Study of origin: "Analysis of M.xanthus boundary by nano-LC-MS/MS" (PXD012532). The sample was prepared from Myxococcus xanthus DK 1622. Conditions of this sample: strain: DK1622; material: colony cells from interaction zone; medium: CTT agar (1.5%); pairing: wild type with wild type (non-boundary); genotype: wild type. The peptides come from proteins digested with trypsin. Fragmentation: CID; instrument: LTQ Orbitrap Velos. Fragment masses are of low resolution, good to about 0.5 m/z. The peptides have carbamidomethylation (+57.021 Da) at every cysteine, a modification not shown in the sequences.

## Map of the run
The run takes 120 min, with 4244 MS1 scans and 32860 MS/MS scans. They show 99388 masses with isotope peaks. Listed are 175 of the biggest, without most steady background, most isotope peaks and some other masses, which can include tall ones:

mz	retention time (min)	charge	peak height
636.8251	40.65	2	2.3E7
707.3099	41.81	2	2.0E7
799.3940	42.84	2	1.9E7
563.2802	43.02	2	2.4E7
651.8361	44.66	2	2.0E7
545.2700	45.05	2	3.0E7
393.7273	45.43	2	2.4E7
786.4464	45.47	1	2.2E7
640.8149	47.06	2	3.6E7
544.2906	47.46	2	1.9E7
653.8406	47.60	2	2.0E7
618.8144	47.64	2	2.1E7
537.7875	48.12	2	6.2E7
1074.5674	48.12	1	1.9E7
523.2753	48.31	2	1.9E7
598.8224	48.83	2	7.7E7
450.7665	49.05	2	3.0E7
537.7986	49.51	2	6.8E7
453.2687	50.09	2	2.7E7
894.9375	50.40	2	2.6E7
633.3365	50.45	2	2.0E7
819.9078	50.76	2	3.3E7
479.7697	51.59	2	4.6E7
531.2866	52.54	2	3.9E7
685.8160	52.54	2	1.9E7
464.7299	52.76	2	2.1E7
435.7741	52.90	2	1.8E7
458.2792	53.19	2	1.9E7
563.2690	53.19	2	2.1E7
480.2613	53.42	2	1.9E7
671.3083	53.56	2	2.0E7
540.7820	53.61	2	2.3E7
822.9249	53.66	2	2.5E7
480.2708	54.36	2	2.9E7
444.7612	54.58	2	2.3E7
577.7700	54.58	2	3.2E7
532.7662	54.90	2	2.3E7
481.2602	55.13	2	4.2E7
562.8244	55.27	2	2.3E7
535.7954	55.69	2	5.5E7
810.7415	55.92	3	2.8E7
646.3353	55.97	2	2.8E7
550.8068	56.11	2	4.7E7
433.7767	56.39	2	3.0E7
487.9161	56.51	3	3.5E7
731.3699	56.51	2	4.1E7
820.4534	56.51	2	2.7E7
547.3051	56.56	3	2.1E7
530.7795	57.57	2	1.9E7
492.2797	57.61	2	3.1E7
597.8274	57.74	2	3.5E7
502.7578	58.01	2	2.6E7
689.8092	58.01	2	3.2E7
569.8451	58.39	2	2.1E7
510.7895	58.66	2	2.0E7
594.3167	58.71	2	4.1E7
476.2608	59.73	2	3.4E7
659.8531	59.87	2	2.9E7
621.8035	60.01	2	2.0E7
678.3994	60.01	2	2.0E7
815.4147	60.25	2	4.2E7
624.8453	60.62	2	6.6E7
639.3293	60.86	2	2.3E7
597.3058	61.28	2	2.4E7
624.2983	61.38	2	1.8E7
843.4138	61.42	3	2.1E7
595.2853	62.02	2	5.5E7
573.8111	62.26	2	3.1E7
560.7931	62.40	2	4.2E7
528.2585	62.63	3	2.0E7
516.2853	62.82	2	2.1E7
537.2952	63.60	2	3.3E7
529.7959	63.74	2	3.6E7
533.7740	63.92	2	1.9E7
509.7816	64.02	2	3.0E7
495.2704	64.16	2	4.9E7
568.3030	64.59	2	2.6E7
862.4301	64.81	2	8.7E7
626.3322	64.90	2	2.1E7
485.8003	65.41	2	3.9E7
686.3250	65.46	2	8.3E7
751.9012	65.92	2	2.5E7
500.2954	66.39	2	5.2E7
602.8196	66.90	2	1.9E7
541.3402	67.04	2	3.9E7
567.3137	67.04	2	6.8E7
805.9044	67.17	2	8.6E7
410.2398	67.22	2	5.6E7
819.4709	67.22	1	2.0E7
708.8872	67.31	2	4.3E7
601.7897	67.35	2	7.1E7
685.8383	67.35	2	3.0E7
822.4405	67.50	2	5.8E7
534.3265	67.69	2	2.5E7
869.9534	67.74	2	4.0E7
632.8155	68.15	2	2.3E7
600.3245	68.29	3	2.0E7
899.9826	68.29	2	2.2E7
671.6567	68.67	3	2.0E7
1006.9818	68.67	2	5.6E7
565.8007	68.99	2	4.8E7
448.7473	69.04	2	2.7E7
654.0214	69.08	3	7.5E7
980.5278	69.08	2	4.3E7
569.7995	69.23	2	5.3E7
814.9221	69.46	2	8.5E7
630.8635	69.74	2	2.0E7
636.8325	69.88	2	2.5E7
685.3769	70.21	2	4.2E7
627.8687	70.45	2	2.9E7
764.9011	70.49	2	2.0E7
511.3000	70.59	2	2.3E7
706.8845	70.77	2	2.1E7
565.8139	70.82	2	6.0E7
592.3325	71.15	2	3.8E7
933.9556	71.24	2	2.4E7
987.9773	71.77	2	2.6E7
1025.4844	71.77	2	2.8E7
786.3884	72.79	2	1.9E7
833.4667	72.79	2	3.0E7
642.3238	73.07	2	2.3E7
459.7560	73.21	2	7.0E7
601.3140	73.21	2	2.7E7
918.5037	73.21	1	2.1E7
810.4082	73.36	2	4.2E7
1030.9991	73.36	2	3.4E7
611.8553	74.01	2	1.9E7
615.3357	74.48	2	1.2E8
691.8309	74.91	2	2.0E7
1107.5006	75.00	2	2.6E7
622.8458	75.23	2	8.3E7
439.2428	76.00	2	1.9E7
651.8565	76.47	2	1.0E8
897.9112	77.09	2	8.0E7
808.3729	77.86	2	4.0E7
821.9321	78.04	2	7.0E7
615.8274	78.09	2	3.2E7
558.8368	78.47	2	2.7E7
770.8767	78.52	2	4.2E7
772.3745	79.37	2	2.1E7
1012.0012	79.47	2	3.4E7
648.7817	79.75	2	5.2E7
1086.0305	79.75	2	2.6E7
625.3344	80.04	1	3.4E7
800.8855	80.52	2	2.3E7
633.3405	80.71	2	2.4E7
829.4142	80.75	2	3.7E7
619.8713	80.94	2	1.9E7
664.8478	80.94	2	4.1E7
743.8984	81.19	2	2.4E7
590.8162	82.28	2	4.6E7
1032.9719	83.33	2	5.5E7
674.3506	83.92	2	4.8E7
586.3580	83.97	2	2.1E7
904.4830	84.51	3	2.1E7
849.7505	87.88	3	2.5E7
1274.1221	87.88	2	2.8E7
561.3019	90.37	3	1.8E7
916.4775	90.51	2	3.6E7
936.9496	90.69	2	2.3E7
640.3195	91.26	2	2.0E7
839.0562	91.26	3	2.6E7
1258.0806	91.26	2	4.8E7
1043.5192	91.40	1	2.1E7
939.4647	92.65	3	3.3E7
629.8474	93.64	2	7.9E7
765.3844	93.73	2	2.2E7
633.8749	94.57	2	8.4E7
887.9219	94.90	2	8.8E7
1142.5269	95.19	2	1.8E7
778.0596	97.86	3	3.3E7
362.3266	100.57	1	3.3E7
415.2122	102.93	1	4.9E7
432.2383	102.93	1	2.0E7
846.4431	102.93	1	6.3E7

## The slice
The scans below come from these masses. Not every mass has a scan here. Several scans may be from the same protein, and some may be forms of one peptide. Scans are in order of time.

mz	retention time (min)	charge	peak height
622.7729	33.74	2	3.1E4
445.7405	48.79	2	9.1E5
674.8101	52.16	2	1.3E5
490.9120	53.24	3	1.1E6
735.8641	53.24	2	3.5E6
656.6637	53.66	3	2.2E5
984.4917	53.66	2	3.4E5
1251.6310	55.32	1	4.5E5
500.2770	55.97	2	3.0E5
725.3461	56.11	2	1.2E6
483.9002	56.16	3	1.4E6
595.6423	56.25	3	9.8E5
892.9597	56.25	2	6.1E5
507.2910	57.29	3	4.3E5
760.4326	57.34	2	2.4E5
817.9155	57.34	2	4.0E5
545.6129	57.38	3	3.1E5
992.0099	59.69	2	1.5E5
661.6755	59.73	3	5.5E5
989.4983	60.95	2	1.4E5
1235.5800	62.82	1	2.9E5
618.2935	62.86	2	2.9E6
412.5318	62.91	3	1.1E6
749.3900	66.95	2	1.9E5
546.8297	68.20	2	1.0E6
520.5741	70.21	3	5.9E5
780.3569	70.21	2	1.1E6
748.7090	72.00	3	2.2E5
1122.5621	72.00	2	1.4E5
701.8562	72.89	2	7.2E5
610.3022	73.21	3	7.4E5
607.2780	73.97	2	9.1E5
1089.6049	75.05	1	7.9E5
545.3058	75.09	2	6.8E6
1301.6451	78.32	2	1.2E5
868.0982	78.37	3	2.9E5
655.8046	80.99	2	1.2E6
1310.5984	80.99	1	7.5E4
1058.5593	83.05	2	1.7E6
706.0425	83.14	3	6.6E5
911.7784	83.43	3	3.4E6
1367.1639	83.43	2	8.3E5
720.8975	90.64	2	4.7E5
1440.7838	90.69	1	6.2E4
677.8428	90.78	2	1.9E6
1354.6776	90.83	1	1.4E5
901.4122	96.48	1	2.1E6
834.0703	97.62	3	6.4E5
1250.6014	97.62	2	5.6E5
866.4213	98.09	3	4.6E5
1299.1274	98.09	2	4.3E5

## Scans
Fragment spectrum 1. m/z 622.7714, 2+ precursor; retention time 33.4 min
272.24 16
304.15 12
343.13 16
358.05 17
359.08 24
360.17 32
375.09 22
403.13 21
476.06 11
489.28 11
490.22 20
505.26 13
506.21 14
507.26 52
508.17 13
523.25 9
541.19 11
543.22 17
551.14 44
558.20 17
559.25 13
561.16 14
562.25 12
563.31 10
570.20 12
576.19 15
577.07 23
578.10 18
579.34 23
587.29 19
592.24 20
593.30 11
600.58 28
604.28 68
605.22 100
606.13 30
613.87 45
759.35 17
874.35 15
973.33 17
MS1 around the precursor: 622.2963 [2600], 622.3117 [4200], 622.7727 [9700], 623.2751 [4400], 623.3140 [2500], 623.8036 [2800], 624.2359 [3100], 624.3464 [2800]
Peak annotations: 272.24 [y2], 343.13 [y3], 543.22 [y5], 759.35 [y7], 874.35 [y8], 551.14 [y10++], 579.34 [y11++], 973.33 [b10], 613.87 [precursor-H2O++]
Candidate: SGPEDSEEAAPR (0.99)

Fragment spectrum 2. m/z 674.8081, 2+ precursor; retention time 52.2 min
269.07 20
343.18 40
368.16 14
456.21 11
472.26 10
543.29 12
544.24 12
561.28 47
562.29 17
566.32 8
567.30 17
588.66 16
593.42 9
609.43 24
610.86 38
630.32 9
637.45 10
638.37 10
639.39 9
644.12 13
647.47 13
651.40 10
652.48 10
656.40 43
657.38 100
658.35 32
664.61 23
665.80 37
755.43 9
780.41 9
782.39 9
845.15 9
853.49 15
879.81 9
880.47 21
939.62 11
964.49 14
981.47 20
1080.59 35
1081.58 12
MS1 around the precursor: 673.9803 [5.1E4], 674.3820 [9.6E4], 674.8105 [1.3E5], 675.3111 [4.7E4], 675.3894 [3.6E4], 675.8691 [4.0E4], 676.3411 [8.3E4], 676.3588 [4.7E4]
Peak annotations: 651.40 [y5], 782.39 [y6], 853.49 [y7], 981.47 [y8], 1080.59 [y9], 609.43 [y10++], 269.07 [b2], 368.16 [b3], 567.30 [b5], 964.49 [y8-NH3], 665.80 [precursor-H2O++], 1081.58 [y9 isotope]
Candidate: MHVQAMNDFQK (0.99)

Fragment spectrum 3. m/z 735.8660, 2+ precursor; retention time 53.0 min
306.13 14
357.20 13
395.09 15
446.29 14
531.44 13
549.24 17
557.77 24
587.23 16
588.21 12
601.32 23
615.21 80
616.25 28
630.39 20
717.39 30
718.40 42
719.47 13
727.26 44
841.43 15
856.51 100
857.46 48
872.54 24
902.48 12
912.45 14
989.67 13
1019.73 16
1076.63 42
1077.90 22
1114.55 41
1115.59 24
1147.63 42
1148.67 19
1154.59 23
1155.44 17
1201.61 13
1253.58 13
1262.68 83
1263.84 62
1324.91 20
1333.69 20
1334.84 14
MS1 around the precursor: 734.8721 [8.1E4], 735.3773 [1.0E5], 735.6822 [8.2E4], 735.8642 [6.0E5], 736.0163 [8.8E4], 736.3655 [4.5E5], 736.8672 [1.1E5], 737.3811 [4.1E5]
Peak annotations: 446.29 [y4], 630.39 [y6], 856.51 [y8], 1019.73 [y9], 1076.63 [y10], 1147.63 [y11], 1262.68 [y12], 1333.69 [y13], 395.09 [b4], 615.21 [b6], 841.43 [b8], 912.45 [b9], 1154.59 [b11], 1253.58 [b12], 306.13 [b3-H2O], 587.23 [a6], 727.26 [precursor-H2O++], 616.25 [b6 isotope], 857.46 [y8 isotope], 1148.67 [y11 isotope], 1155.44 [b11 isotope], 1263.84 [y12 isotope], 1334.84 [y13 isotope]
Candidate: HADAGYPEAIEVAK (0.99)

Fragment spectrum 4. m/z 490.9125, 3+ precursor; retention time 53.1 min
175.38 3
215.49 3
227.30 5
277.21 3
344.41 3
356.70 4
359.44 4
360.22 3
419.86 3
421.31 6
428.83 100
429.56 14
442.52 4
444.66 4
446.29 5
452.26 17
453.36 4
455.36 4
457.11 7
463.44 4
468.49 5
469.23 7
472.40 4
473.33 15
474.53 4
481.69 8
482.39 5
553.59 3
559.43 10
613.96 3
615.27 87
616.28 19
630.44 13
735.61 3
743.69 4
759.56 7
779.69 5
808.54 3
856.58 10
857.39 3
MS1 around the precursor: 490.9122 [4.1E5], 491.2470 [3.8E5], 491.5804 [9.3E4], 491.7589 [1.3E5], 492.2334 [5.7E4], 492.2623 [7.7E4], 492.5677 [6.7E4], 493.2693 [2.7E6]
The same neutral mass as scan 3, in a different charge state and at about the same time. Recurring here: scan 3's b6, y4, y6 and y8.
Peak annotations: 446.29 [y4], 559.43 [y5], 630.44 [y6], 759.56 [y7], 856.58 [y8], 428.83 [y8++], 452.26 [b5], 615.27 [b6], 356.70 [b7++], 421.31 [b8++], 453.36 [b5 isotope], 616.28 [b6 isotope], 857.39 [y8 isotope]
Candidate: HADAGYPEAIEVAK (0.90)

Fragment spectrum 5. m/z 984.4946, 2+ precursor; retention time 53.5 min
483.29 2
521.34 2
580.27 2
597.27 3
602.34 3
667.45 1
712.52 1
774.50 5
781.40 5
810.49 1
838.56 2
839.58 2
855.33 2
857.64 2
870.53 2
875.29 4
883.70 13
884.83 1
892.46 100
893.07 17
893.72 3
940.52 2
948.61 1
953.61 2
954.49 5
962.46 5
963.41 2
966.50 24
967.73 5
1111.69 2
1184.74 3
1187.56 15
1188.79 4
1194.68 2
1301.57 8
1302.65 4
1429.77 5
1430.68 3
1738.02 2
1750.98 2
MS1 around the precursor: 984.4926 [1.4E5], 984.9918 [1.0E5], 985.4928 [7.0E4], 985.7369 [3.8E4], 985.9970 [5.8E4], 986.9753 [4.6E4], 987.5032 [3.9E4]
Peak annotations: 602.34 [y5], 774.50 [y7], 875.29 [y8], 962.46 [y9], 1187.56 [y11], 1301.57 [y12], 1429.77 [y13], 892.46 [y17++], 781.40 [b8], 1194.68 [b12], 883.70 [y17-H2O++], 521.34 [b6-H2O], 963.41 [y9 isotope], 1302.65 [y12 isotope], 1430.68 [y13 isotope]
Candidate: AIPGTVQNPQSTGDQELGR (0.99)

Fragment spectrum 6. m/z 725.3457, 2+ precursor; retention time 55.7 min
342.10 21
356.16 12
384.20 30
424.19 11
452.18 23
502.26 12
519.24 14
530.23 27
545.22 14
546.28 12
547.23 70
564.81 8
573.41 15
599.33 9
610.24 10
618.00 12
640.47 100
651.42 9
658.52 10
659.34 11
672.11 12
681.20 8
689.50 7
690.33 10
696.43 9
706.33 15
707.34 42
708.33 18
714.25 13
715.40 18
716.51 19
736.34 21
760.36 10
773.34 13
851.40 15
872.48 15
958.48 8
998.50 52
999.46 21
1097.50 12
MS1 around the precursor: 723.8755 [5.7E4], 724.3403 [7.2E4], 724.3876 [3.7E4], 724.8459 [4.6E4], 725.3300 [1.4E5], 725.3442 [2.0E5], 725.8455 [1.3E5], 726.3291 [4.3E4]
Peak annotations: 573.41 [y5], 736.34 [y6], 851.40 [y7], 998.50 [y8], 1097.50 [y9], 618.00 [y10++], 452.18 [b5], 599.33 [b6], 714.25 [b7], 384.20 [y3-H2O], 424.19 [a5], 716.51 [precursor-H2O++], 999.46 [y8 isotope]
Candidate: AGSHVFDYGNNLR (0.99)

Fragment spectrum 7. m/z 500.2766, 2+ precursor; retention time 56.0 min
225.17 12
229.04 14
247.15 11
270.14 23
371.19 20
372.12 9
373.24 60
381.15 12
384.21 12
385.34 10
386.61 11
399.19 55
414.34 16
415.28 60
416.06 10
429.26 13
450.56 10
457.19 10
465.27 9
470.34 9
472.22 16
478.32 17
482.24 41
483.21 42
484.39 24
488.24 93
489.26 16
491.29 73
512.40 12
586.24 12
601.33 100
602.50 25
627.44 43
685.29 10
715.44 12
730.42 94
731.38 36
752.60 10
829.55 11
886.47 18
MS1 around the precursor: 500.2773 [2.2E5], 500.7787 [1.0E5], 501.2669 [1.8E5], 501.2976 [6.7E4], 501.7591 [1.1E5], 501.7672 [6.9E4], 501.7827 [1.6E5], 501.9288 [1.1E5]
Peak annotations: 373.24 [y3], 488.24 [y4], 601.33 [y5], 730.42 [y6], 829.55 [y7], 415.28 [y7++], 886.47 [y8], 270.14 [b3], 399.19 [b4], 512.40 [b5], 627.44 [b6], 381.15 [b4-H2O], 371.19 [a4], 491.29 [precursor-H2O++], 489.26 [y4 isotope], 602.50 [y5 isotope], 731.38 [y6 isotope]
Candidate: LGVEIDPTR (0.99)

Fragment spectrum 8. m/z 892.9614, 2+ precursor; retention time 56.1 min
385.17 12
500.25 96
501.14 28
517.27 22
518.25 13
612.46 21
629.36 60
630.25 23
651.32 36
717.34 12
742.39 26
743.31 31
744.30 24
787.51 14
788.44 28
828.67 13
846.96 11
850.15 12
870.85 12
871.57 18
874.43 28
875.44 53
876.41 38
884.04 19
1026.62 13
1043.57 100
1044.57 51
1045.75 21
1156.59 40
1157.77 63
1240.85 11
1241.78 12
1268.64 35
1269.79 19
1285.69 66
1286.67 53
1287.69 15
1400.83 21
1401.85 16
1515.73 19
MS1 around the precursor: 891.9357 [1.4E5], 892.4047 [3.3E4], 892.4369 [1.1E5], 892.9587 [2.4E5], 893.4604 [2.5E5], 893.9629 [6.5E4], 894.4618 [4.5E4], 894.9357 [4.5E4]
Peak annotations: 517.27 [y5], 788.44 [y8], 1043.57 [y11], 1156.59 [y12], 1285.69 [y13], 1400.83 [y14], 1515.73 [y15], 385.17 [b3], 500.25 [b4], 629.36 [b5], 742.39 [b6], 1268.64 [b12], 1026.62 [y11-NH3], 884.04 [precursor-H2O++], 501.14 [b4 isotope], 1044.57 [y11 isotope], 1269.79 [b12 isotope], 1286.67 [y13 isotope], 1401.85 [y14 isotope]
Candidate: IRDDEIPSATGIPSSAR (0.99)

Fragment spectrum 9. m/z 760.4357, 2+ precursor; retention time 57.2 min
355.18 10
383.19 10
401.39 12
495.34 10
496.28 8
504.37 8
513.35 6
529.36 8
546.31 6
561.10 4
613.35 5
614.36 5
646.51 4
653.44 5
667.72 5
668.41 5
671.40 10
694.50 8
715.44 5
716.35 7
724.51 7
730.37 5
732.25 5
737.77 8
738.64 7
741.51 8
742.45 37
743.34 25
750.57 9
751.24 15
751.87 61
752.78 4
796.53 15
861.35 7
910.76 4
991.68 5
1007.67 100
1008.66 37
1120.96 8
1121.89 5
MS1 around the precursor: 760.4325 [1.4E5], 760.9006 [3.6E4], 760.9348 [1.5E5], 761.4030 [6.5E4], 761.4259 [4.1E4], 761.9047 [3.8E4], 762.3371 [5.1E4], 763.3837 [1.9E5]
Peak annotations: 401.39 [y3], 529.36 [y4], 796.53 [y7], 1007.67 [y9], 504.37 [y9++], 561.10 [y10++], 513.35 [b5], 724.51 [b7], 991.68 [b10], 383.19 [b4-NH3], 495.34 [b5-H2O], 751.87 [precursor-H2O++], 1008.66 [y9 isotope]
Candidate: QGTLLPNPGLKPER (0.99)

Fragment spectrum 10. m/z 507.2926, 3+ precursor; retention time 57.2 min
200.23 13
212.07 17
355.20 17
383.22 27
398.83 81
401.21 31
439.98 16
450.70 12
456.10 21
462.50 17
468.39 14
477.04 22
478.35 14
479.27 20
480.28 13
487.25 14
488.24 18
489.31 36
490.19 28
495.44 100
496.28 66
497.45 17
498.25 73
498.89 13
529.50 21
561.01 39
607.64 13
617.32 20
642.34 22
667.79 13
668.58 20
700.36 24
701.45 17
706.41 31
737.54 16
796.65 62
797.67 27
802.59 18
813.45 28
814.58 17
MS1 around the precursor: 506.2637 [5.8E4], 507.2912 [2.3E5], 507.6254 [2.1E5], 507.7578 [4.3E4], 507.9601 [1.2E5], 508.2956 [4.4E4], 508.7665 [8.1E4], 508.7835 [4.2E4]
Same neutral mass as scan 9, at another charge and at about the same time. Shared peaks include that scan's y3, y4, y7 and y10++.
Peak annotations: 401.21 [y3], 529.50 [y4], 642.34 [y5], 796.65 [y7], 398.83 [y7++], 456.10 [y8++], 561.01 [y10++], 617.32 [y11++], 439.98 [b9++], 383.22 [b4-NH3 or y3-H2O], 495.44 [b5-H2O or y9-H2O++], 797.67 [y7 isotope]
Candidate: QGTLLPNPGLKPER (0.98)

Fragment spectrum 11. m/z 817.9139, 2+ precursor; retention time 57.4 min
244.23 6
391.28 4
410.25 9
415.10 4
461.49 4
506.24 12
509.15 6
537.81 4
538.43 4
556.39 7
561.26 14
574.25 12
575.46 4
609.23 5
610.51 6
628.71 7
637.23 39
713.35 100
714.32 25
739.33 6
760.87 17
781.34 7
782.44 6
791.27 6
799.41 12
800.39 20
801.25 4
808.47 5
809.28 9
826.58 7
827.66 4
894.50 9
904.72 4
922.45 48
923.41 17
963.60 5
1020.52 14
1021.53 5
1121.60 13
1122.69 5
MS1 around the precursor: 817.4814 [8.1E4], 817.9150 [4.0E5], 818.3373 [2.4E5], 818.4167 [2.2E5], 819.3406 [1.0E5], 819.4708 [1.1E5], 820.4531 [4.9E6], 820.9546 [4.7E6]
Peak annotations: 713.35 [y8], 826.58 [y9], 963.60 [y10], 1020.52 [y11], 1121.60 [y12], 561.26 [y12++], 760.87 [y16++], 415.10 [b4], 922.45 [b9], 574.25 [b12++], 808.47 [y9-H2O], 791.27 [b8-H2O], 781.34 [a8], 894.50 [a9], 714.32 [y8 isotope], 827.66 [y9 isotope], 923.41 [b9 isotope], 1021.53 [y11 isotope], 1122.69 [y12 isotope]
Candidate: DGLEVTGHIPGAGGAQR (0.99)

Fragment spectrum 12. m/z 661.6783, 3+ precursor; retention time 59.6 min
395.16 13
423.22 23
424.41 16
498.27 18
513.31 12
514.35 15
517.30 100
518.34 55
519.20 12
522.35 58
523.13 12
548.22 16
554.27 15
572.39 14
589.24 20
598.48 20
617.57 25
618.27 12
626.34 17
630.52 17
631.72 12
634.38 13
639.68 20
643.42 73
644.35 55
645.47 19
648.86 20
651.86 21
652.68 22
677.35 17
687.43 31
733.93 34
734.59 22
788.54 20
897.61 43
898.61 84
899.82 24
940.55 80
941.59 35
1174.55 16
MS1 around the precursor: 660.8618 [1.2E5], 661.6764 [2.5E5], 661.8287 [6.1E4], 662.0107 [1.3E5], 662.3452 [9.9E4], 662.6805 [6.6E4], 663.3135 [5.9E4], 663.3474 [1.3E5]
Against scan 8, the neutral mass is about 198.10 Da heavier. The peaks in common include scan 8's y5 and y8. Moved by the same mass: scan 8's b6 to 940.55 (b8 here).
Peak annotations: 517.30 [y5], 630.52 [y6], 687.43 [y7], 788.54 [y8], 522.35 [y11++], 643.42 [y13++], 940.55 [b8], 598.48 [b11++], 648.86 [b12++], 677.35 [b13++], 733.93 [b14++], 513.31 [y11-H2O++], 634.38 [y13-H2O++], 941.59 [b8 isotope]
Candidate: PTIRDDEIPSATGIPSSAR (0.90)

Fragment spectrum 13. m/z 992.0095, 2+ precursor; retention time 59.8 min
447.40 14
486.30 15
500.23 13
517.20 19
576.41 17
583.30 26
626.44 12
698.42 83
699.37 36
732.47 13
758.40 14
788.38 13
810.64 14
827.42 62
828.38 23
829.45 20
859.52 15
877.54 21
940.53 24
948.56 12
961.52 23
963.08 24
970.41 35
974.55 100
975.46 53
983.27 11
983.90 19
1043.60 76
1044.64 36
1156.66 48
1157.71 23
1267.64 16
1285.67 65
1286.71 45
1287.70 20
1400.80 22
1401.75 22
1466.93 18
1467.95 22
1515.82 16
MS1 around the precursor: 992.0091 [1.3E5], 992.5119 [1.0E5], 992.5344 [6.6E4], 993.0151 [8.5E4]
Same neutral mass as scan 12, in a different charge state and at about the same time. Shared peaks include scan 12's b8, y5 and y8.
Peak annotations: 517.20 [y5], 788.38 [y8], 859.52 [y9], 1043.60 [y11], 1156.66 [y12], 1285.67 [y13], 1400.80 [y14], 1515.82 [y15], 758.40 [y15++], 583.30 [b5], 698.42 [b6], 827.42 [b7], 940.53 [b8], 500.23 [y5-NH3], 1267.64 [y13-H2O], 983.27 [precursor-H2O++], 699.37 [b6 isotope], 828.38 [b7 isotope], 1044.64 [y11 isotope], 1157.71 [y12 isotope], 1286.71 [y13 isotope], 1401.75 [y14 isotope]
Candidate: PTIRDDEIPSATGIPSSAR (0.90)

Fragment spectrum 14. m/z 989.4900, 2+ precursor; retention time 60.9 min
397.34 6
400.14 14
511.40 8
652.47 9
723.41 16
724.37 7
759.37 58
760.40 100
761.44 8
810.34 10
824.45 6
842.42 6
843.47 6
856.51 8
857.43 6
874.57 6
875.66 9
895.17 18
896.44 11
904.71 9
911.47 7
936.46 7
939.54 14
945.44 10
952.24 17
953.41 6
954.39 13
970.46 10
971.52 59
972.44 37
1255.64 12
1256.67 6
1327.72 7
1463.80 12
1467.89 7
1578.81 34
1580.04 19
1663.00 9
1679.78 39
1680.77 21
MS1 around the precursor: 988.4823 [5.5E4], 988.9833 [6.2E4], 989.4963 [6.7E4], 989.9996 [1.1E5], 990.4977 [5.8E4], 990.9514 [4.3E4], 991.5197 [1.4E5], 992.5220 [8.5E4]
Peak annotations: 400.14 [y4], 652.47 [y6], 810.34 [y8], 911.47 [y9], 1467.89 [y14], 1679.78 [y16], 904.71 [y17++], 511.40 [b5], 824.45 [b8], 939.54 [b9], 1463.80 [b14], 1578.81 [b15], 895.17 [b17++], 723.41 [y7 or b7], 952.24 [b18++ or y18-H2O++], 1255.64 [b12 or y12], 1680.77 [y16 isotope]
Candidate: GIKPDLVTDQTSAHDPLNG (0.99)

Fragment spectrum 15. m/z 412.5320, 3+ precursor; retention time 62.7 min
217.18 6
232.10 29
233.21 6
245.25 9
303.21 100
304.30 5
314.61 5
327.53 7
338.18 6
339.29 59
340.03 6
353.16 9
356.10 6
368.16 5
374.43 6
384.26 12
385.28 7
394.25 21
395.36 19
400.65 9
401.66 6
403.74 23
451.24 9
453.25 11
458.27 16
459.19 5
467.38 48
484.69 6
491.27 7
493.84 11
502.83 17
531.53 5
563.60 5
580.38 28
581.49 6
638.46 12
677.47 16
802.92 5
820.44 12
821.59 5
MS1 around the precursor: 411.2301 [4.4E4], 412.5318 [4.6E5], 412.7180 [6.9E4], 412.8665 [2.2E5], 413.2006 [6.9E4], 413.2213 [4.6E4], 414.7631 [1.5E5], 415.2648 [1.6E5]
Peak annotations: 232.10 [y2], 303.21 [y3], 374.43 [y7++], 245.25 [b4++], 353.16 [b6++], 820.44 [b7], 467.38 [b8++], 502.83 [b9++], 458.27 [b8-H2O++], 493.84 [b9-H2O++], 821.59 [b7 isotope]
Candidate: FHFGTDDLAGR (0.99)

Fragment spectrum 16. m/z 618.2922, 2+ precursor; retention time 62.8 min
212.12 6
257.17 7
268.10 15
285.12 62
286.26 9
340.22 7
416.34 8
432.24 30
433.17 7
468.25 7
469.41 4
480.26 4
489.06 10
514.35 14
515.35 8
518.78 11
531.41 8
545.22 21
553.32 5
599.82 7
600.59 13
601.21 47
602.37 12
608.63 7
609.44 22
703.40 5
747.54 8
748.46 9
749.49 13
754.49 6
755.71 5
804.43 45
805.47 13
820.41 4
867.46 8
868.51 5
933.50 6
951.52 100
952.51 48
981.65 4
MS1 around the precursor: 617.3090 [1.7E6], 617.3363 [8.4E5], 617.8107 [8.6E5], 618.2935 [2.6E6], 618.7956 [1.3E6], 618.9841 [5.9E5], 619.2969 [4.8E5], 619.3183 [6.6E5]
Peak annotations: 416.34 [y4], 531.41 [y5], 747.54 [y7], 804.43 [y8], 951.52 [y9], 545.22 [y10++], 285.12 [b2], 432.24 [b3], 820.41 [b7], 514.35 [y5-NH3], 257.17 [a2], 609.44 [precursor-H2O++], 433.17 [b3 isotope], 805.47 [y8 isotope], 952.51 [y9 isotope]
Candidate: FHFGTDDLAGR (0.99)

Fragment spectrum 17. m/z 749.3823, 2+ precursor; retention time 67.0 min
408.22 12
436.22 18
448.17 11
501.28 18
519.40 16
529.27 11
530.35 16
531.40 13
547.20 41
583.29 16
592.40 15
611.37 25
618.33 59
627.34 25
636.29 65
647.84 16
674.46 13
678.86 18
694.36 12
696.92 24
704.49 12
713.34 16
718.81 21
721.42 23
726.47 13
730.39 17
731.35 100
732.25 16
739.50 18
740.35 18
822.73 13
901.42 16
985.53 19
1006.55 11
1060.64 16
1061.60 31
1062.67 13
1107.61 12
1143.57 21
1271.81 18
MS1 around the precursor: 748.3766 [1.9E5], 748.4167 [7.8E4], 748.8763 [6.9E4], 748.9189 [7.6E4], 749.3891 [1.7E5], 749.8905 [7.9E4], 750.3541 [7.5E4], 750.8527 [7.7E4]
Peak annotations: 592.40 [y6], 985.53 [y9], 1143.57 [y11], 1271.81 [y12], 636.29 [y12++], 1107.61 [b10-NH3], 740.35 [precursor-H2O++]
Candidate: ILQGTYETFAAAGR (0.60); alternatively anything else (0.40)

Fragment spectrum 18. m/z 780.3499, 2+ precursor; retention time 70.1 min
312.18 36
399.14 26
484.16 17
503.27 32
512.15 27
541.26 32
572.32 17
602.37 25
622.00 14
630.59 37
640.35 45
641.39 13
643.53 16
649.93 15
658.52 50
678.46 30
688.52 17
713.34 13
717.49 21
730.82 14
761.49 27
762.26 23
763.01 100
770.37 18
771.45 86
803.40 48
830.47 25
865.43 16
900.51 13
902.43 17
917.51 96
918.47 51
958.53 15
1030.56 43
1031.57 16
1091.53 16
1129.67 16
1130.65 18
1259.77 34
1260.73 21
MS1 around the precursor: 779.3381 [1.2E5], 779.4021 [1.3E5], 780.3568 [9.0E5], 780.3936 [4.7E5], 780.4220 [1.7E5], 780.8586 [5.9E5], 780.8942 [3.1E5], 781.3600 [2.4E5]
Peak annotations: 312.18 [y2], 541.26 [y4], 640.35 [y5], 803.40 [y6], 917.51 [y7], 1030.56 [y8], 572.32 [y9++], 658.52 [y11++], 900.51 [y7-NH3], 399.14 [b4-H2O], 512.15 [b5-H2O], 902.43 [b8-H2O], 771.45 [precursor-H2O++], 641.39 [y5 isotope], 918.47 [y7 isotope], 1031.57 [y8 isotope]
Candidate: EDGDLLNYVNDHR (0.90)

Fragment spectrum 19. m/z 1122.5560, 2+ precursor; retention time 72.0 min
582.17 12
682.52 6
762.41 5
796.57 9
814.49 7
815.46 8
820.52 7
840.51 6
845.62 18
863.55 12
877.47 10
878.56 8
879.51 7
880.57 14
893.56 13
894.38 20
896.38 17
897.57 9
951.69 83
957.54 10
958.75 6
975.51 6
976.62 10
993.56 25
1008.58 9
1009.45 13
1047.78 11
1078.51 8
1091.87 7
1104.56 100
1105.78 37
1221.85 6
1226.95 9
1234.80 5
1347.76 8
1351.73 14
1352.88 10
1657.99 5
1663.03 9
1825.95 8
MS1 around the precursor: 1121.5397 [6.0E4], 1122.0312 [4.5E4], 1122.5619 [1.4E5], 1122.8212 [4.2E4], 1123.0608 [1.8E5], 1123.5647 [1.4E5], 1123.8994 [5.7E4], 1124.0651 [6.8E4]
Peak annotations: 582.17 [y6], 893.56 [y9], 1008.58 [y10], 1234.80 [y12], 845.62 [y16++], 951.69 [y18++], 1009.45 [y19++], 1351.73 [b12], 1663.03 [b15], 1825.95 [b16], 762.41 [y8-H2O], 993.56 [b9-NH3], 1352.88 [b12 isotope]
Candidate: NLDPDVAERPEDLVVYGGTGK (0.90)

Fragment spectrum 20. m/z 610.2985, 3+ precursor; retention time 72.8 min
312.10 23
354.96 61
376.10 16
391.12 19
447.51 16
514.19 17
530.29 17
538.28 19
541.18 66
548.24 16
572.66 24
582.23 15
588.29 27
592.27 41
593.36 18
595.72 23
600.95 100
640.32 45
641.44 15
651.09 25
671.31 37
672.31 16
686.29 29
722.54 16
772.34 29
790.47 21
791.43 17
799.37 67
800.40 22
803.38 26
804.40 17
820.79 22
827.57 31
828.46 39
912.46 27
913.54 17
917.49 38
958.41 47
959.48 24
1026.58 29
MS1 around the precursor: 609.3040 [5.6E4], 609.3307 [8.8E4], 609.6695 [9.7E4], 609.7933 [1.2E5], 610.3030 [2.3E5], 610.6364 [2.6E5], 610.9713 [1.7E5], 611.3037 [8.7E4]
Against scan 18, this peptide measures about 269.19 Da heavier. The peaks in common include that scan's y2, y4, y5, y6 and y7.
Peak annotations: 312.10 [y2], 541.18 [y4], 640.32 [y5], 803.38 [y6], 917.49 [y7], 686.29 [b6], 799.37 [b7], 912.46 [b8], 1026.58 [b9], 595.72 [b10++], 514.19 [b4 or b9++], 572.66 [y14+++ or y9++], 641.44 [y5 isotope], 800.40 [b7 isotope], 804.40 [y6 isotope], 913.54 [b8 isotope]
Candidate: LREDGDLLNYVNDHR (0.99)

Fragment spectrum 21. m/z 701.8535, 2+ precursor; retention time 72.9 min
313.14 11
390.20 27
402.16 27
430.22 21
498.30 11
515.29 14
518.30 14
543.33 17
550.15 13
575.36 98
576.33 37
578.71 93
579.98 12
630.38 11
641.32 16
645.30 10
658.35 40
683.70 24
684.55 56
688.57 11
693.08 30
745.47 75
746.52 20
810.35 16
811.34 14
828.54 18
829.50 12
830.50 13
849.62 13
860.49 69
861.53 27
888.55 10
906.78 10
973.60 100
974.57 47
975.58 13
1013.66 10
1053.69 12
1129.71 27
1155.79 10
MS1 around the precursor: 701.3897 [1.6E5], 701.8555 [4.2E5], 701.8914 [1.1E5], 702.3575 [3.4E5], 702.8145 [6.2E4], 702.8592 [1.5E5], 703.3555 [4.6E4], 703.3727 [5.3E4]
Peak annotations: 390.20 [y4], 518.30 [y5], 575.36 [y6], 688.57 [y7], 745.47 [y8], 860.49 [y9], 973.60 [y10], 1129.71 [y12], 430.22 [b4], 543.33 [b5], 658.35 [b6], 828.54 [b8], 1013.66 [b10], 313.14 [b3-H2O], 515.29 [a5], 630.38 [a6], 693.08 [precursor-H2O++], 576.33 [y6 isotope], 746.52 [y8 isotope], 829.50 [b8 isotope], 861.53 [y9 isotope], 974.57 [y10 isotope]
Candidate: WSGVLDGLGQGSAR (0.99)

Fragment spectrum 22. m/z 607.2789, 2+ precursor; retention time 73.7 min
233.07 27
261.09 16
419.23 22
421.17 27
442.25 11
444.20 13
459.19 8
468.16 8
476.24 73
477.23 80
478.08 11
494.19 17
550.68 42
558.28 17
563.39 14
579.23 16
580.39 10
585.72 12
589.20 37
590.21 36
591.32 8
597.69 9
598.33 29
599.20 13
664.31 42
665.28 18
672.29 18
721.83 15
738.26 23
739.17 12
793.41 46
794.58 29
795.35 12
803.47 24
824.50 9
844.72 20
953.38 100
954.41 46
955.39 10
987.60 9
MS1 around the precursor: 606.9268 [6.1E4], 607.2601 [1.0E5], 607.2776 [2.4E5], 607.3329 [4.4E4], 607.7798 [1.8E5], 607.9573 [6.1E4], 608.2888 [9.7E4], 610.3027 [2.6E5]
Peak annotations: 419.23 [y3], 476.24 [y4], 664.31 [y6], 793.41 [y7], 953.38 [y8], 477.23 [y8++], 550.68 [y9++], 261.09 [b2], 421.17 [b3], 738.26 [b6], 459.19 [y4-NH3], 468.16 [y8-H2O++], 589.20 [b5-H2O], 233.07 [a2], 579.23 [a5], 598.33 [precursor-H2O++], 665.28 [y6 isotope], 739.17 [b6 isotope], 794.58 [y7 isotope], 954.41 [y8 isotope]
Candidate: LFCEGMGPFR (0.99)

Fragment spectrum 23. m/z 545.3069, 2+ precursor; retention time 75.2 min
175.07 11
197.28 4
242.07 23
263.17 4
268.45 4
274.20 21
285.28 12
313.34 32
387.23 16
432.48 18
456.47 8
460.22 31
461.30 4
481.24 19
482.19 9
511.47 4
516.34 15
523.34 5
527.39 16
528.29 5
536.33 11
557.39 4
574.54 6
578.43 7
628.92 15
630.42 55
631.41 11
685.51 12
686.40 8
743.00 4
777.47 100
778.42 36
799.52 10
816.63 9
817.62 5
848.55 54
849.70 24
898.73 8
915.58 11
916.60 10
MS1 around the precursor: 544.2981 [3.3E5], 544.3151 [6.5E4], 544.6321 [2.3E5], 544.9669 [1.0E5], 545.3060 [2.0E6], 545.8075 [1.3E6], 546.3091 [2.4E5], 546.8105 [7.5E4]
Peak annotations: 175.07 [y1], 274.20 [y2], 387.23 [y3], 516.34 [y4], 630.42 [y5], 777.47 [y6], 848.55 [y7], 481.24 [y8++], 242.07 [b3], 313.34 [b4], 460.22 [b5], 574.54 [b6], 816.63 [b8], 915.58 [b9], 557.39 [b6-NH3], 685.51 [b7-H2O], 799.52 [b8-NH3], 285.28 [a4], 536.33 [precursor-H2O++], 461.30 [b5 isotope], 631.41 [y5 isotope], 778.42 [y6 isotope], 817.62 [b8 isotope], 849.70 [y7 isotope]
Candidate: AGLAFNELVR (0.99)

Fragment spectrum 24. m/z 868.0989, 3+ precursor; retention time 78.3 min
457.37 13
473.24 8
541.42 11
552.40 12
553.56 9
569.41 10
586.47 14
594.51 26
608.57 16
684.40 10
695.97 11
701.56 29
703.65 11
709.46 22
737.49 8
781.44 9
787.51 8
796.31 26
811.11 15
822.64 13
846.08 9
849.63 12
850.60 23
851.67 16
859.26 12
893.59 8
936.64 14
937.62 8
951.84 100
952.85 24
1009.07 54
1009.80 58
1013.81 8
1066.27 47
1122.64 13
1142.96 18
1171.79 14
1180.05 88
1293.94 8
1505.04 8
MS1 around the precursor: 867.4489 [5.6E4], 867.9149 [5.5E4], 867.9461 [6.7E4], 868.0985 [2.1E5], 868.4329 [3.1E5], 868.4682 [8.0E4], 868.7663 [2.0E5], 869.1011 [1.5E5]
Against scan 19, the neutral mass is about 358.18 Da heavier. The peaks in common include scan 19's y9, y18++ and y19++.
Peak annotations: 893.59 [y9], 695.97 [y13++], 796.31 [y15++], 951.84 [y18++], 1009.07 [y19++], 1122.64 [y21++], 1180.05 [y22++], 473.24 [b4], 586.47 [b5], 701.56 [b6], 457.37 [b8++], 569.41 [y11++ or b5-NH3]
Candidate: LMNNLDPDVAERPEDLVVYGGTGK (0.90)

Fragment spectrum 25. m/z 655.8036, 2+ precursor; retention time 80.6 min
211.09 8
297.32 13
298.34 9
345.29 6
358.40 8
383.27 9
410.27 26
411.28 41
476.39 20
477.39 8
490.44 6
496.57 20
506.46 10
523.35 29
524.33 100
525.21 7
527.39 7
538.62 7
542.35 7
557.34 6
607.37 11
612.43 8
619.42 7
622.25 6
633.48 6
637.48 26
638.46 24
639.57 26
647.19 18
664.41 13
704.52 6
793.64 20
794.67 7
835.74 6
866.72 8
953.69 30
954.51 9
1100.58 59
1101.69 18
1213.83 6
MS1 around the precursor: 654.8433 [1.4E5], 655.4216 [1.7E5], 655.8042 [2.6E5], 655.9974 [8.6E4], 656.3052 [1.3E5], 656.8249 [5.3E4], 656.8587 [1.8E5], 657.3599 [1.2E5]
Relative to scan 22, the neutral mass is about 97.05 Da heavier. The peaks in common include scan 22's y4, y6, y7 and y8. Moved by the same mass: scan 22's b2 to 358.40 (b3 here).
Peak annotations: 476.39 [y4], 607.37 [y5], 664.41 [y6], 793.64 [y7], 953.69 [y8], 1100.58 [y9], 1213.83 [y10], 211.09 [b2], 358.40 [b3], 704.52 [b6], 490.44 [a4], 619.42 [a5], 794.67 [y7 isotope], 954.51 [y8 isotope], 1101.69 [y9 isotope]
Candidate: PLFCEGMGPFR (0.99)

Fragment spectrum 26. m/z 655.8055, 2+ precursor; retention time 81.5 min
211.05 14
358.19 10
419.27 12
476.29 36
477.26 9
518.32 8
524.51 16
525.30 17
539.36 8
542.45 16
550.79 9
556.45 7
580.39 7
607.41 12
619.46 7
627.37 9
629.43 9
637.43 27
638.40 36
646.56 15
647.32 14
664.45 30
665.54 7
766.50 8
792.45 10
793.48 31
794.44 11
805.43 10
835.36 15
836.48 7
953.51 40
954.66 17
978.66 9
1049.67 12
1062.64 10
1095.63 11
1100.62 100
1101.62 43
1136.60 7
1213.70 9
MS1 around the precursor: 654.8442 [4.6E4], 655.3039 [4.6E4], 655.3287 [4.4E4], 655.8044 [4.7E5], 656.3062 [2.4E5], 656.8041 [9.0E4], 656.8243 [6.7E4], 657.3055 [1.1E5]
Same precursor as scan 25. Recurring here: that scan's b3, y4, y5, y6, y7, y8, y9 and y10.
Peak annotations: 419.27 [y3], 476.29 [y4], 607.41 [y5], 664.45 [y6], 793.48 [y7], 953.51 [y8], 1100.62 [y9], 550.79 [y9++], 1213.70 [y10], 211.05 [b2], 358.19 [b3], 518.32 [b4], 835.36 [b7], 1136.60 [b10], 629.43 [b5-H2O], 619.46 [a5], 477.26 [y4 isotope], 665.54 [y6 isotope], 794.44 [y7 isotope], 836.48 [b7 isotope], 954.66 [y8 isotope], 1101.62 [y9 isotope]
Candidate: PLFCEGMGPFR (0.99)

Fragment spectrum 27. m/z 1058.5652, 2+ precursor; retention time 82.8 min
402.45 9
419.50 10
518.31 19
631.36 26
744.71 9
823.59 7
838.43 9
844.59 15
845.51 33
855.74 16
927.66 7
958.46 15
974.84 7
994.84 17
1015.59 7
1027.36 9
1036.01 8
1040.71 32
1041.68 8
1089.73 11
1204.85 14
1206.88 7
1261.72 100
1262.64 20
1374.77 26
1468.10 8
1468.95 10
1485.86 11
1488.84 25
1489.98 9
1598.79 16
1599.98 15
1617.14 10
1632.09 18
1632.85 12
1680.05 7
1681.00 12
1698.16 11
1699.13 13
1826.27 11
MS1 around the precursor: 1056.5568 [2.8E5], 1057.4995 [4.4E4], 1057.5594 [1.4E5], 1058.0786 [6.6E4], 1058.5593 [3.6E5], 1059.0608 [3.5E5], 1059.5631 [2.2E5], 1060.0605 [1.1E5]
Peak annotations: 419.50 [y4], 518.31 [y5], 631.36 [y6], 744.71 [y7], 845.51 [y8], 974.84 [y9], 1089.73 [y10], 1204.85 [y11], 1261.72 [y12], 1374.77 [y13], 1488.84 [y14], 1617.14 [y15], 855.74 [b8], 1485.86 [b14], 1598.79 [b15], 1698.16 [b16], 1826.27 [b17], 838.43 [b8-NH3], 1468.95 [b14-NH3], 1680.05 [b16-H2O], 1681.00 [b16-NH3], 1262.64 [y12 isotope], 1489.98 [y14 isotope], 1599.98 [b15 isotope], 1699.13 [b16 isotope]
Candidate: IVSSLQNLGDDETLLVQSGK (0.99)

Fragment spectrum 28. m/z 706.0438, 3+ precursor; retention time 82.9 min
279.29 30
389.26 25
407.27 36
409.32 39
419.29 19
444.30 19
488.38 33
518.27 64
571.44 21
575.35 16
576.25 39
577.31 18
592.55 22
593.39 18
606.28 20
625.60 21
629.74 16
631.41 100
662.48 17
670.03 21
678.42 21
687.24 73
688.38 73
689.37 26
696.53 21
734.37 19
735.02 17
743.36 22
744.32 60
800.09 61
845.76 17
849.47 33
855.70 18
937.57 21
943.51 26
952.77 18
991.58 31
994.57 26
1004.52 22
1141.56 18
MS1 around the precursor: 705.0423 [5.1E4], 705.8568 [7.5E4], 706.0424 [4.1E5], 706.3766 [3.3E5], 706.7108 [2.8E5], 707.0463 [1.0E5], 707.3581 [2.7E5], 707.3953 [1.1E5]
The same neutral mass as scan 27, at another charge and at about the same time. The peaks in common include that scan's y4, y5 and y7.
Peak annotations: 419.29 [y4], 518.27 [y5], 744.32 [y7], 952.77 [y18++], 687.24 [b13++], 743.36 [b14++], 800.09 [b15++], 849.47 [b16++], 943.51 [y18-H2O++], 734.37 [b14-H2O++], 631.41 [y6 or y12++]
Candidate: IVSSLQNLGDDETLLVQSGK (0.90)

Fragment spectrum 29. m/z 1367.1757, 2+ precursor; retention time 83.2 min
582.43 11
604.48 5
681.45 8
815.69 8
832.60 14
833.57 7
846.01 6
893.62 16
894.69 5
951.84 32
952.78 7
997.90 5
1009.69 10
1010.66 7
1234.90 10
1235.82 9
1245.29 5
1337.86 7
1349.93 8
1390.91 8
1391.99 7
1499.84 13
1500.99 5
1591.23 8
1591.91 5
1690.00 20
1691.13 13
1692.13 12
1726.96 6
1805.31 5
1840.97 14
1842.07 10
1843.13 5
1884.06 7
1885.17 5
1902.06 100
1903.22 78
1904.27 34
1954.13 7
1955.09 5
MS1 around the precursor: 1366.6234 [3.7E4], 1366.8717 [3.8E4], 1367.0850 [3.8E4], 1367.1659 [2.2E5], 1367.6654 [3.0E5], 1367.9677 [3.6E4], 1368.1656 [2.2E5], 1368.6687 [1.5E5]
Relative to scan 24, the neutral mass is about 131.06 Da heavier. The peaks in common include that scan's y9 and y18++. Shifted by that mass, divided by the ion's charge: scan 24's b4 to 604.48 (b5 here), b6 to 832.60 (b7 here), y22++ to 1245.29 (y23++ here).
Peak annotations: 582.43 [y6], 681.45 [y7], 893.62 [y9], 1234.90 [y12], 1390.91 [y13], 1690.00 [y16], 1902.06 [y18], 951.84 [y18++], 1245.29 [y23++], 604.48 [b5], 832.60 [b7], 1499.84 [b13], 1840.97 [b16], 1954.13 [b17], 1884.06 [y18-H2O], 833.57 [b7 isotope], 894.69 [y9 isotope], 1235.82 [y12 isotope], 1391.99 [y13 isotope], 1500.99 [b13 isotope], 1691.13 [y16 isotope], 1842.07 [b16 isotope], 1885.17 [y18-H2O isotope], 1903.22 [y18 isotope], 1955.09 [b17 isotope]
Candidate: MLMNNLDPDVAERPEDLVVYGGTGK (0.90)

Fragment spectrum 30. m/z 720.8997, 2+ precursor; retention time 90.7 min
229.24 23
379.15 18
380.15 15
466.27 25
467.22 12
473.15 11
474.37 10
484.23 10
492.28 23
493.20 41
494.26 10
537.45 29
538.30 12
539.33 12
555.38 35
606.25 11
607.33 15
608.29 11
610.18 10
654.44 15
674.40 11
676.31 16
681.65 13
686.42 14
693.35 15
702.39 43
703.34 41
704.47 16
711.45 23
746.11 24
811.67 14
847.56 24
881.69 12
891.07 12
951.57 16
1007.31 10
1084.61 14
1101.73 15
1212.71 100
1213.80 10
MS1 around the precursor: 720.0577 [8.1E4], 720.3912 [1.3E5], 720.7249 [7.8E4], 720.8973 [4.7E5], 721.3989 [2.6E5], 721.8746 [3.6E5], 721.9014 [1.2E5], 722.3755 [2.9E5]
Peak annotations: 229.24 [y2], 484.23 [b5], 654.44 [b7], 711.45 [b8], 1084.61 [b13], 1212.71 [b14], 466.27 [b5-H2O], 1213.80 [b14 isotope]
Candidate: LILSGGLGGMGGAQPL (0.85); alternatively anything else (0.15)

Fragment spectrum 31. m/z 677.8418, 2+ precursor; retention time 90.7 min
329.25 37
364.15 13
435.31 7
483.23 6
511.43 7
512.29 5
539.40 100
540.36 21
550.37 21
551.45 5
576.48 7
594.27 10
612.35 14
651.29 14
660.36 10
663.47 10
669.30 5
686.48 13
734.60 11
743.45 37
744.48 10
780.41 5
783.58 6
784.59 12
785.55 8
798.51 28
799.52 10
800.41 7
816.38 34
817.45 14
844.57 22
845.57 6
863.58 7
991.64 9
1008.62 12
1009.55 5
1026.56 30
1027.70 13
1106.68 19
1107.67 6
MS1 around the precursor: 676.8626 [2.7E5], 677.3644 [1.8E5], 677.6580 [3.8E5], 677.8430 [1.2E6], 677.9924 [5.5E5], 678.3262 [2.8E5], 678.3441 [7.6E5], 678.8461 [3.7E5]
Peak annotations: 329.25 [y3], 539.40 [y5], 686.48 [y6], 743.45 [y7], 844.57 [y8], 991.64 [y9], 1106.68 [y10], 364.15 [b3], 511.43 [b4], 612.35 [b5], 816.38 [b7], 1026.56 [b9], 594.27 [b5-H2O], 651.29 [b6-H2O], 798.51 [b7-H2O], 1008.62 [b9-H2O], 483.23 [a4], 540.36 [y5 isotope], 744.48 [y7 isotope], 799.52 [b7-H2O isotope], 817.45 [b7 isotope], 845.57 [y8 isotope], 1027.70 [b9 isotope], 1107.67 [y10 isotope]
Candidate: TFDFTGFPLPGR (0.99)

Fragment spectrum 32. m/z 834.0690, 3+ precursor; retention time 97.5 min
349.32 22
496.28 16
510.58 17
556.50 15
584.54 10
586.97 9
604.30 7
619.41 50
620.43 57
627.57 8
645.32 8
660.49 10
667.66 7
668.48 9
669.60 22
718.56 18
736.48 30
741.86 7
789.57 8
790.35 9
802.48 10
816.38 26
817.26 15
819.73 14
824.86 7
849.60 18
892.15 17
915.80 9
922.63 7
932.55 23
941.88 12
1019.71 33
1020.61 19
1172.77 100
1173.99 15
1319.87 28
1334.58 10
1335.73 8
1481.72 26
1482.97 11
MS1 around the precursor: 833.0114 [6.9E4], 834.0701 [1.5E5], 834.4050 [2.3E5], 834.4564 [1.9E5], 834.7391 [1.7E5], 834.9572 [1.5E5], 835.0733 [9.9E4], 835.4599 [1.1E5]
Peak annotations: 619.41 [y5], 718.56 [y6], 922.63 [y8], 1019.71 [y9], 510.58 [y9++], 556.50 [b6], 1334.58 [b13], 1481.72 [b14], 790.35 [b15++], 892.15 [b17++], 941.88 [b18++], 932.55 [b18-H2O++], 1020.61 [y9 isotope], 1335.73 [b13 isotope]
Candidate: GQAELGGMENAFEFPGFVPAYIR (0.90)

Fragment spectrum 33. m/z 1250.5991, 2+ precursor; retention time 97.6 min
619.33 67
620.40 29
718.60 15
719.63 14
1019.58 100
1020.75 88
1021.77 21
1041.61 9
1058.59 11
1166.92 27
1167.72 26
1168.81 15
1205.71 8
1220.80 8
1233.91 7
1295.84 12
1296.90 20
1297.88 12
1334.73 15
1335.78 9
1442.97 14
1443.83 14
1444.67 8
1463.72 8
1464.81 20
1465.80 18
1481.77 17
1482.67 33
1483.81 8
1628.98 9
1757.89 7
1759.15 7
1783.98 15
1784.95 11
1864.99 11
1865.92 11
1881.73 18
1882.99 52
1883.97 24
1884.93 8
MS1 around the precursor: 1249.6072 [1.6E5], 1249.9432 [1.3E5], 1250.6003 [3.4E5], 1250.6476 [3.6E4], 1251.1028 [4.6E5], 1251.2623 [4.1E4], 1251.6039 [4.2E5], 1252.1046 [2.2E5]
Same neutral mass as scan 32, in a different charge state and at about the same time. Recurring here: scan 32's b13, b14, y5, y6 and y9.
Peak annotations: 619.33 [y5], 718.60 [y6], 1019.58 [y9], 1166.92 [y10], 1295.84 [y11], 1442.97 [y12], 1058.59 [b11], 1205.71 [b12], 1334.73 [b13], 1481.77 [b14], 1041.61 [b11-NH3], 1463.72 [b14-H2O], 1464.81 [b14-NH3], 1864.99 [b18-NH3], 620.40 [y5 isotope], 1335.78 [b13 isotope], 1443.83 [y12 isotope], 1465.80 [b14-NH3 isotope], 1865.92 [b18-NH3 isotope]
Candidate: GQAELGGMENAFEFPGFVPAYIR (0.90)

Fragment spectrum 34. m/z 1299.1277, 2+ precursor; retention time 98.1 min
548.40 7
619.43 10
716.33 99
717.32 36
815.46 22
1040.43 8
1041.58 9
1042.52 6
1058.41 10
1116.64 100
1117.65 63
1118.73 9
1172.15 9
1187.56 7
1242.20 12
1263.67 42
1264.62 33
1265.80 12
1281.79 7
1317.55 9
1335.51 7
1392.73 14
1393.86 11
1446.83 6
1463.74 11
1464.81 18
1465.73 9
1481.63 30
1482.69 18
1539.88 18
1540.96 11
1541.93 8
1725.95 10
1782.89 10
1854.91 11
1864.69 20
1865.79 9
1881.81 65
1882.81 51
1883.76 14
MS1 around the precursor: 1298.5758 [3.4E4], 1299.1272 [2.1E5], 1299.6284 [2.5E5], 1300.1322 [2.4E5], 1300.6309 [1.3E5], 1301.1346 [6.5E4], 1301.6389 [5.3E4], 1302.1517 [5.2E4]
Relative to scan 32, the neutral mass is about 97.06 Da heavier. Recurring here: scan 32's b14. Moved by the same mass: that scan's y5 to 716.33 (y6 here), y6 to 815.46 (y7 here), y9 to 1116.64 (y10 here).
Peak annotations: 548.40 [y4], 619.43 [y5], 716.33 [y6], 815.46 [y7], 1116.64 [y10], 1263.67 [y11], 1392.73 [y12], 1539.88 [y13], 1058.41 [b11], 1481.63 [b14], 1782.89 [b17], 1881.81 [b18], 1040.43 [b11-H2O], 1187.56 [b12-H2O], 1317.55 [b13-NH3], 1463.74 [b14-H2O], 717.32 [y6 isotope], 1117.65 [y10 isotope], 1264.62 [y11 isotope], 1393.86 [y12 isotope], 1482.69 [b14 isotope], 1540.96 [y13 isotope], 1882.81 [b18 isotope]
Candidate: GQAELGGMENAFEFPGFVPAYIRP (0.90)

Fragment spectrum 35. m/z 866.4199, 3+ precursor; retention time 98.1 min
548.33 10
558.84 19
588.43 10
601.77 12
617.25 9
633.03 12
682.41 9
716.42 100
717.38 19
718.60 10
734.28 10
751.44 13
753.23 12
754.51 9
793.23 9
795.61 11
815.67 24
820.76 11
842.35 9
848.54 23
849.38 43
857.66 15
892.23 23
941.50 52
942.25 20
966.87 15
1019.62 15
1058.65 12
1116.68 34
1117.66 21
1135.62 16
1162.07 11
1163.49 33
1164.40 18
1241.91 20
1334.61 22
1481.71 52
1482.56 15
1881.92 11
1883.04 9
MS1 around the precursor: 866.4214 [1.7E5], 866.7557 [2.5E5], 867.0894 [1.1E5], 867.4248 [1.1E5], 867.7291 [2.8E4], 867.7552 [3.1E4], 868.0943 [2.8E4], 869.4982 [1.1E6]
The same neutral mass as scan 34, at another charge and at about the same time. Recurring here: that scan's b11, b14, b18, y4, y6, y7 and y10.
Peak annotations: 548.33 [y4], 716.42 [y6], 815.67 [y7], 1019.62 [y9], 1116.68 [y10], 558.84 [y10++], 1058.65 [b11], 1334.61 [b13], 1481.71 [b14], 892.23 [b17++], 1881.92 [b18], 941.50 [b18++], 1163.49 [b22++], 1241.91 [b23++], 717.38 [y6 isotope], 1117.66 [y10 isotope], 1482.56 [b14 isotope], 1883.04 [b18 isotope]
Candidate: GQAELGGMENAFEFPGFVPAYIRP (0.90)

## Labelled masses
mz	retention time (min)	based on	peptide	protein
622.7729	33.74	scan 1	SGPEDSEEAAPR	TonB-dependent receptor (Q1CY23)
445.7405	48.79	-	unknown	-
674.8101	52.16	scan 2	MHVQAMNDFQK	hutU
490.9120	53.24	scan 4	HADAGYPEAIEVAK	hutU
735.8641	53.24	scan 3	HADAGYPEAIEVAK	hutU
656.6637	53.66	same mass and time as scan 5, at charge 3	AIPGTVQNPQSTGDQELGR	TonB-dependent receptor (Q1CY23)
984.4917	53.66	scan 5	AIPGTVQNPQSTGDQELGR	TonB-dependent receptor (Q1CY23)
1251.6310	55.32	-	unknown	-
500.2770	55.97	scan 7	LGVEIDPTR	hutU
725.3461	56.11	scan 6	AGSHVFDYGNNLR	hutU
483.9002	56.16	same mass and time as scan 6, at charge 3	AGSHVFDYGNNLR	hutU
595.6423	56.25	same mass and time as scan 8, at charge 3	IRDDEIPSATGIPSSAR	adenosine deaminase (A0AAE6FXB9)
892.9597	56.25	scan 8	IRDDEIPSATGIPSSAR	adenosine deaminase (A0AAE6FXB9)
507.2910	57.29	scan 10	QGTLLPNPGLKPER	TonB-dependent receptor (Q1CY23)
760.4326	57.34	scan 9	QGTLLPNPGLKPER	TonB-dependent receptor (Q1CY23)
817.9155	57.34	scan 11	DGLEVTGHIPGAGGAQR	TonB-dependent receptor (Q1CY23)
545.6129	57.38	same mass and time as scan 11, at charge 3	DGLEVTGHIPGAGGAQR	TonB-dependent receptor (Q1CY23)
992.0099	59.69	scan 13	PTIRDDEIPSATGIPSSAR	adenosine deaminase (A0AAE6FXB9)
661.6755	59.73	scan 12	PTIRDDEIPSATGIPSSAR	adenosine deaminase (A0AAE6FXB9)
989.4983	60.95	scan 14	GIKPDLVTDQTSAHDPLNG	hutU
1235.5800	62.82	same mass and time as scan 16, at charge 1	FHFGTDDLAGR	hutU
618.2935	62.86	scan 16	FHFGTDDLAGR	hutU
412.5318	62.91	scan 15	FHFGTDDLAGR	hutU
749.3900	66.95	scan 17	ILQGTYETFAAAGR (uncertain)	hutU, if the peptide is right
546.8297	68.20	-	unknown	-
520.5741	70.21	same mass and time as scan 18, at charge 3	EDGDLLNYVNDHR	adenosine deaminase (A0AAE6FXB9)
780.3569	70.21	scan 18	EDGDLLNYVNDHR	adenosine deaminase (A0AAE6FXB9)
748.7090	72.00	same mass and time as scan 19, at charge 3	NLDPDVAERPEDLVVYGGTGK	hutU
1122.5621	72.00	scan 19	NLDPDVAERPEDLVVYGGTGK	hutU
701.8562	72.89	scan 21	WSGVLDGLGQGSAR	TonB-dependent receptor (Q1CY23)
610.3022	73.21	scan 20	LREDGDLLNYVNDHR	adenosine deaminase (A0AAE6FXB9)
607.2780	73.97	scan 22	LFCEGMGPFR	hutU
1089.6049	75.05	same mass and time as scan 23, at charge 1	AGLAFNELVR	hutU
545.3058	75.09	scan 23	AGLAFNELVR	hutU
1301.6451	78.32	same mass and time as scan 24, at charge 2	LMNNLDPDVAERPEDLVVYGGTGK	hutU
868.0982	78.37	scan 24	LMNNLDPDVAERPEDLVVYGGTGK	hutU
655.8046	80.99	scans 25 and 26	PLFCEGMGPFR	hutU
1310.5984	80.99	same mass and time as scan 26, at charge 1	PLFCEGMGPFR	hutU
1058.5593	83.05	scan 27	IVSSLQNLGDDETLLVQSGK	hutU
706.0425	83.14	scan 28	IVSSLQNLGDDETLLVQSGK	hutU
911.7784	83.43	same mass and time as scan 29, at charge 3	MLMNNLDPDVAERPEDLVVYGGTGK	hutU
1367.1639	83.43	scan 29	MLMNNLDPDVAERPEDLVVYGGTGK	hutU
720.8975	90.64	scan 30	LILSGGLGGMGGAQPL	hutU
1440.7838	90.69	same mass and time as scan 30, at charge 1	LILSGGLGGMGGAQPL	hutU
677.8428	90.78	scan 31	TFDFTGFPLPGR	TonB-dependent receptor (Q1CY23)
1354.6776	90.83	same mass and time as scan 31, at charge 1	TFDFTGFPLPGR	TonB-dependent receptor (Q1CY23)
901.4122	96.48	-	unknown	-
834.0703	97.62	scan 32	GQAELGGMENAFEFPGFVPAYIR	hutU
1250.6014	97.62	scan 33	GQAELGGMENAFEFPGFVPAYIR	hutU
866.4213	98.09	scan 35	GQAELGGMENAFEFPGFVPAYIRP	hutU
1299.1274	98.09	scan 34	GQAELGGMENAFEFPGFVPAYIRP	hutU

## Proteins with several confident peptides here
- Scans 1, 5, 9, 10, 11, 21 and 31: 6 peptides of TonB-dependent receptor (MXAN_6579, Q1CY23). These scans cover residues 265-283, 290-303, 309-325, 438-451, 463-474 and 625-636 of its 669 residues.
- Scans 2, 3, 4, 6, 7, 14, 15, 16, 19, 22, 23, 24, 25, 26, 27, 28, 29, 30, 32, 33, 34 and 35: 16 peptides of Urocanate hydratase (hutU, Q1D4A7). These scans cover residues 26-50, 61-80, 152-178, 188-196, 249-267, 299-356, 415-424 and 527-540 of its 551 residues. Scan 17 may belong here too.
- Scans 8, 12, 13, 18 and 20: 4 peptides of adenosine deaminase (BHS09_07510, A0AAE6FXB9). These scans cover residues 2-20 and 259-273 of its 386 residues.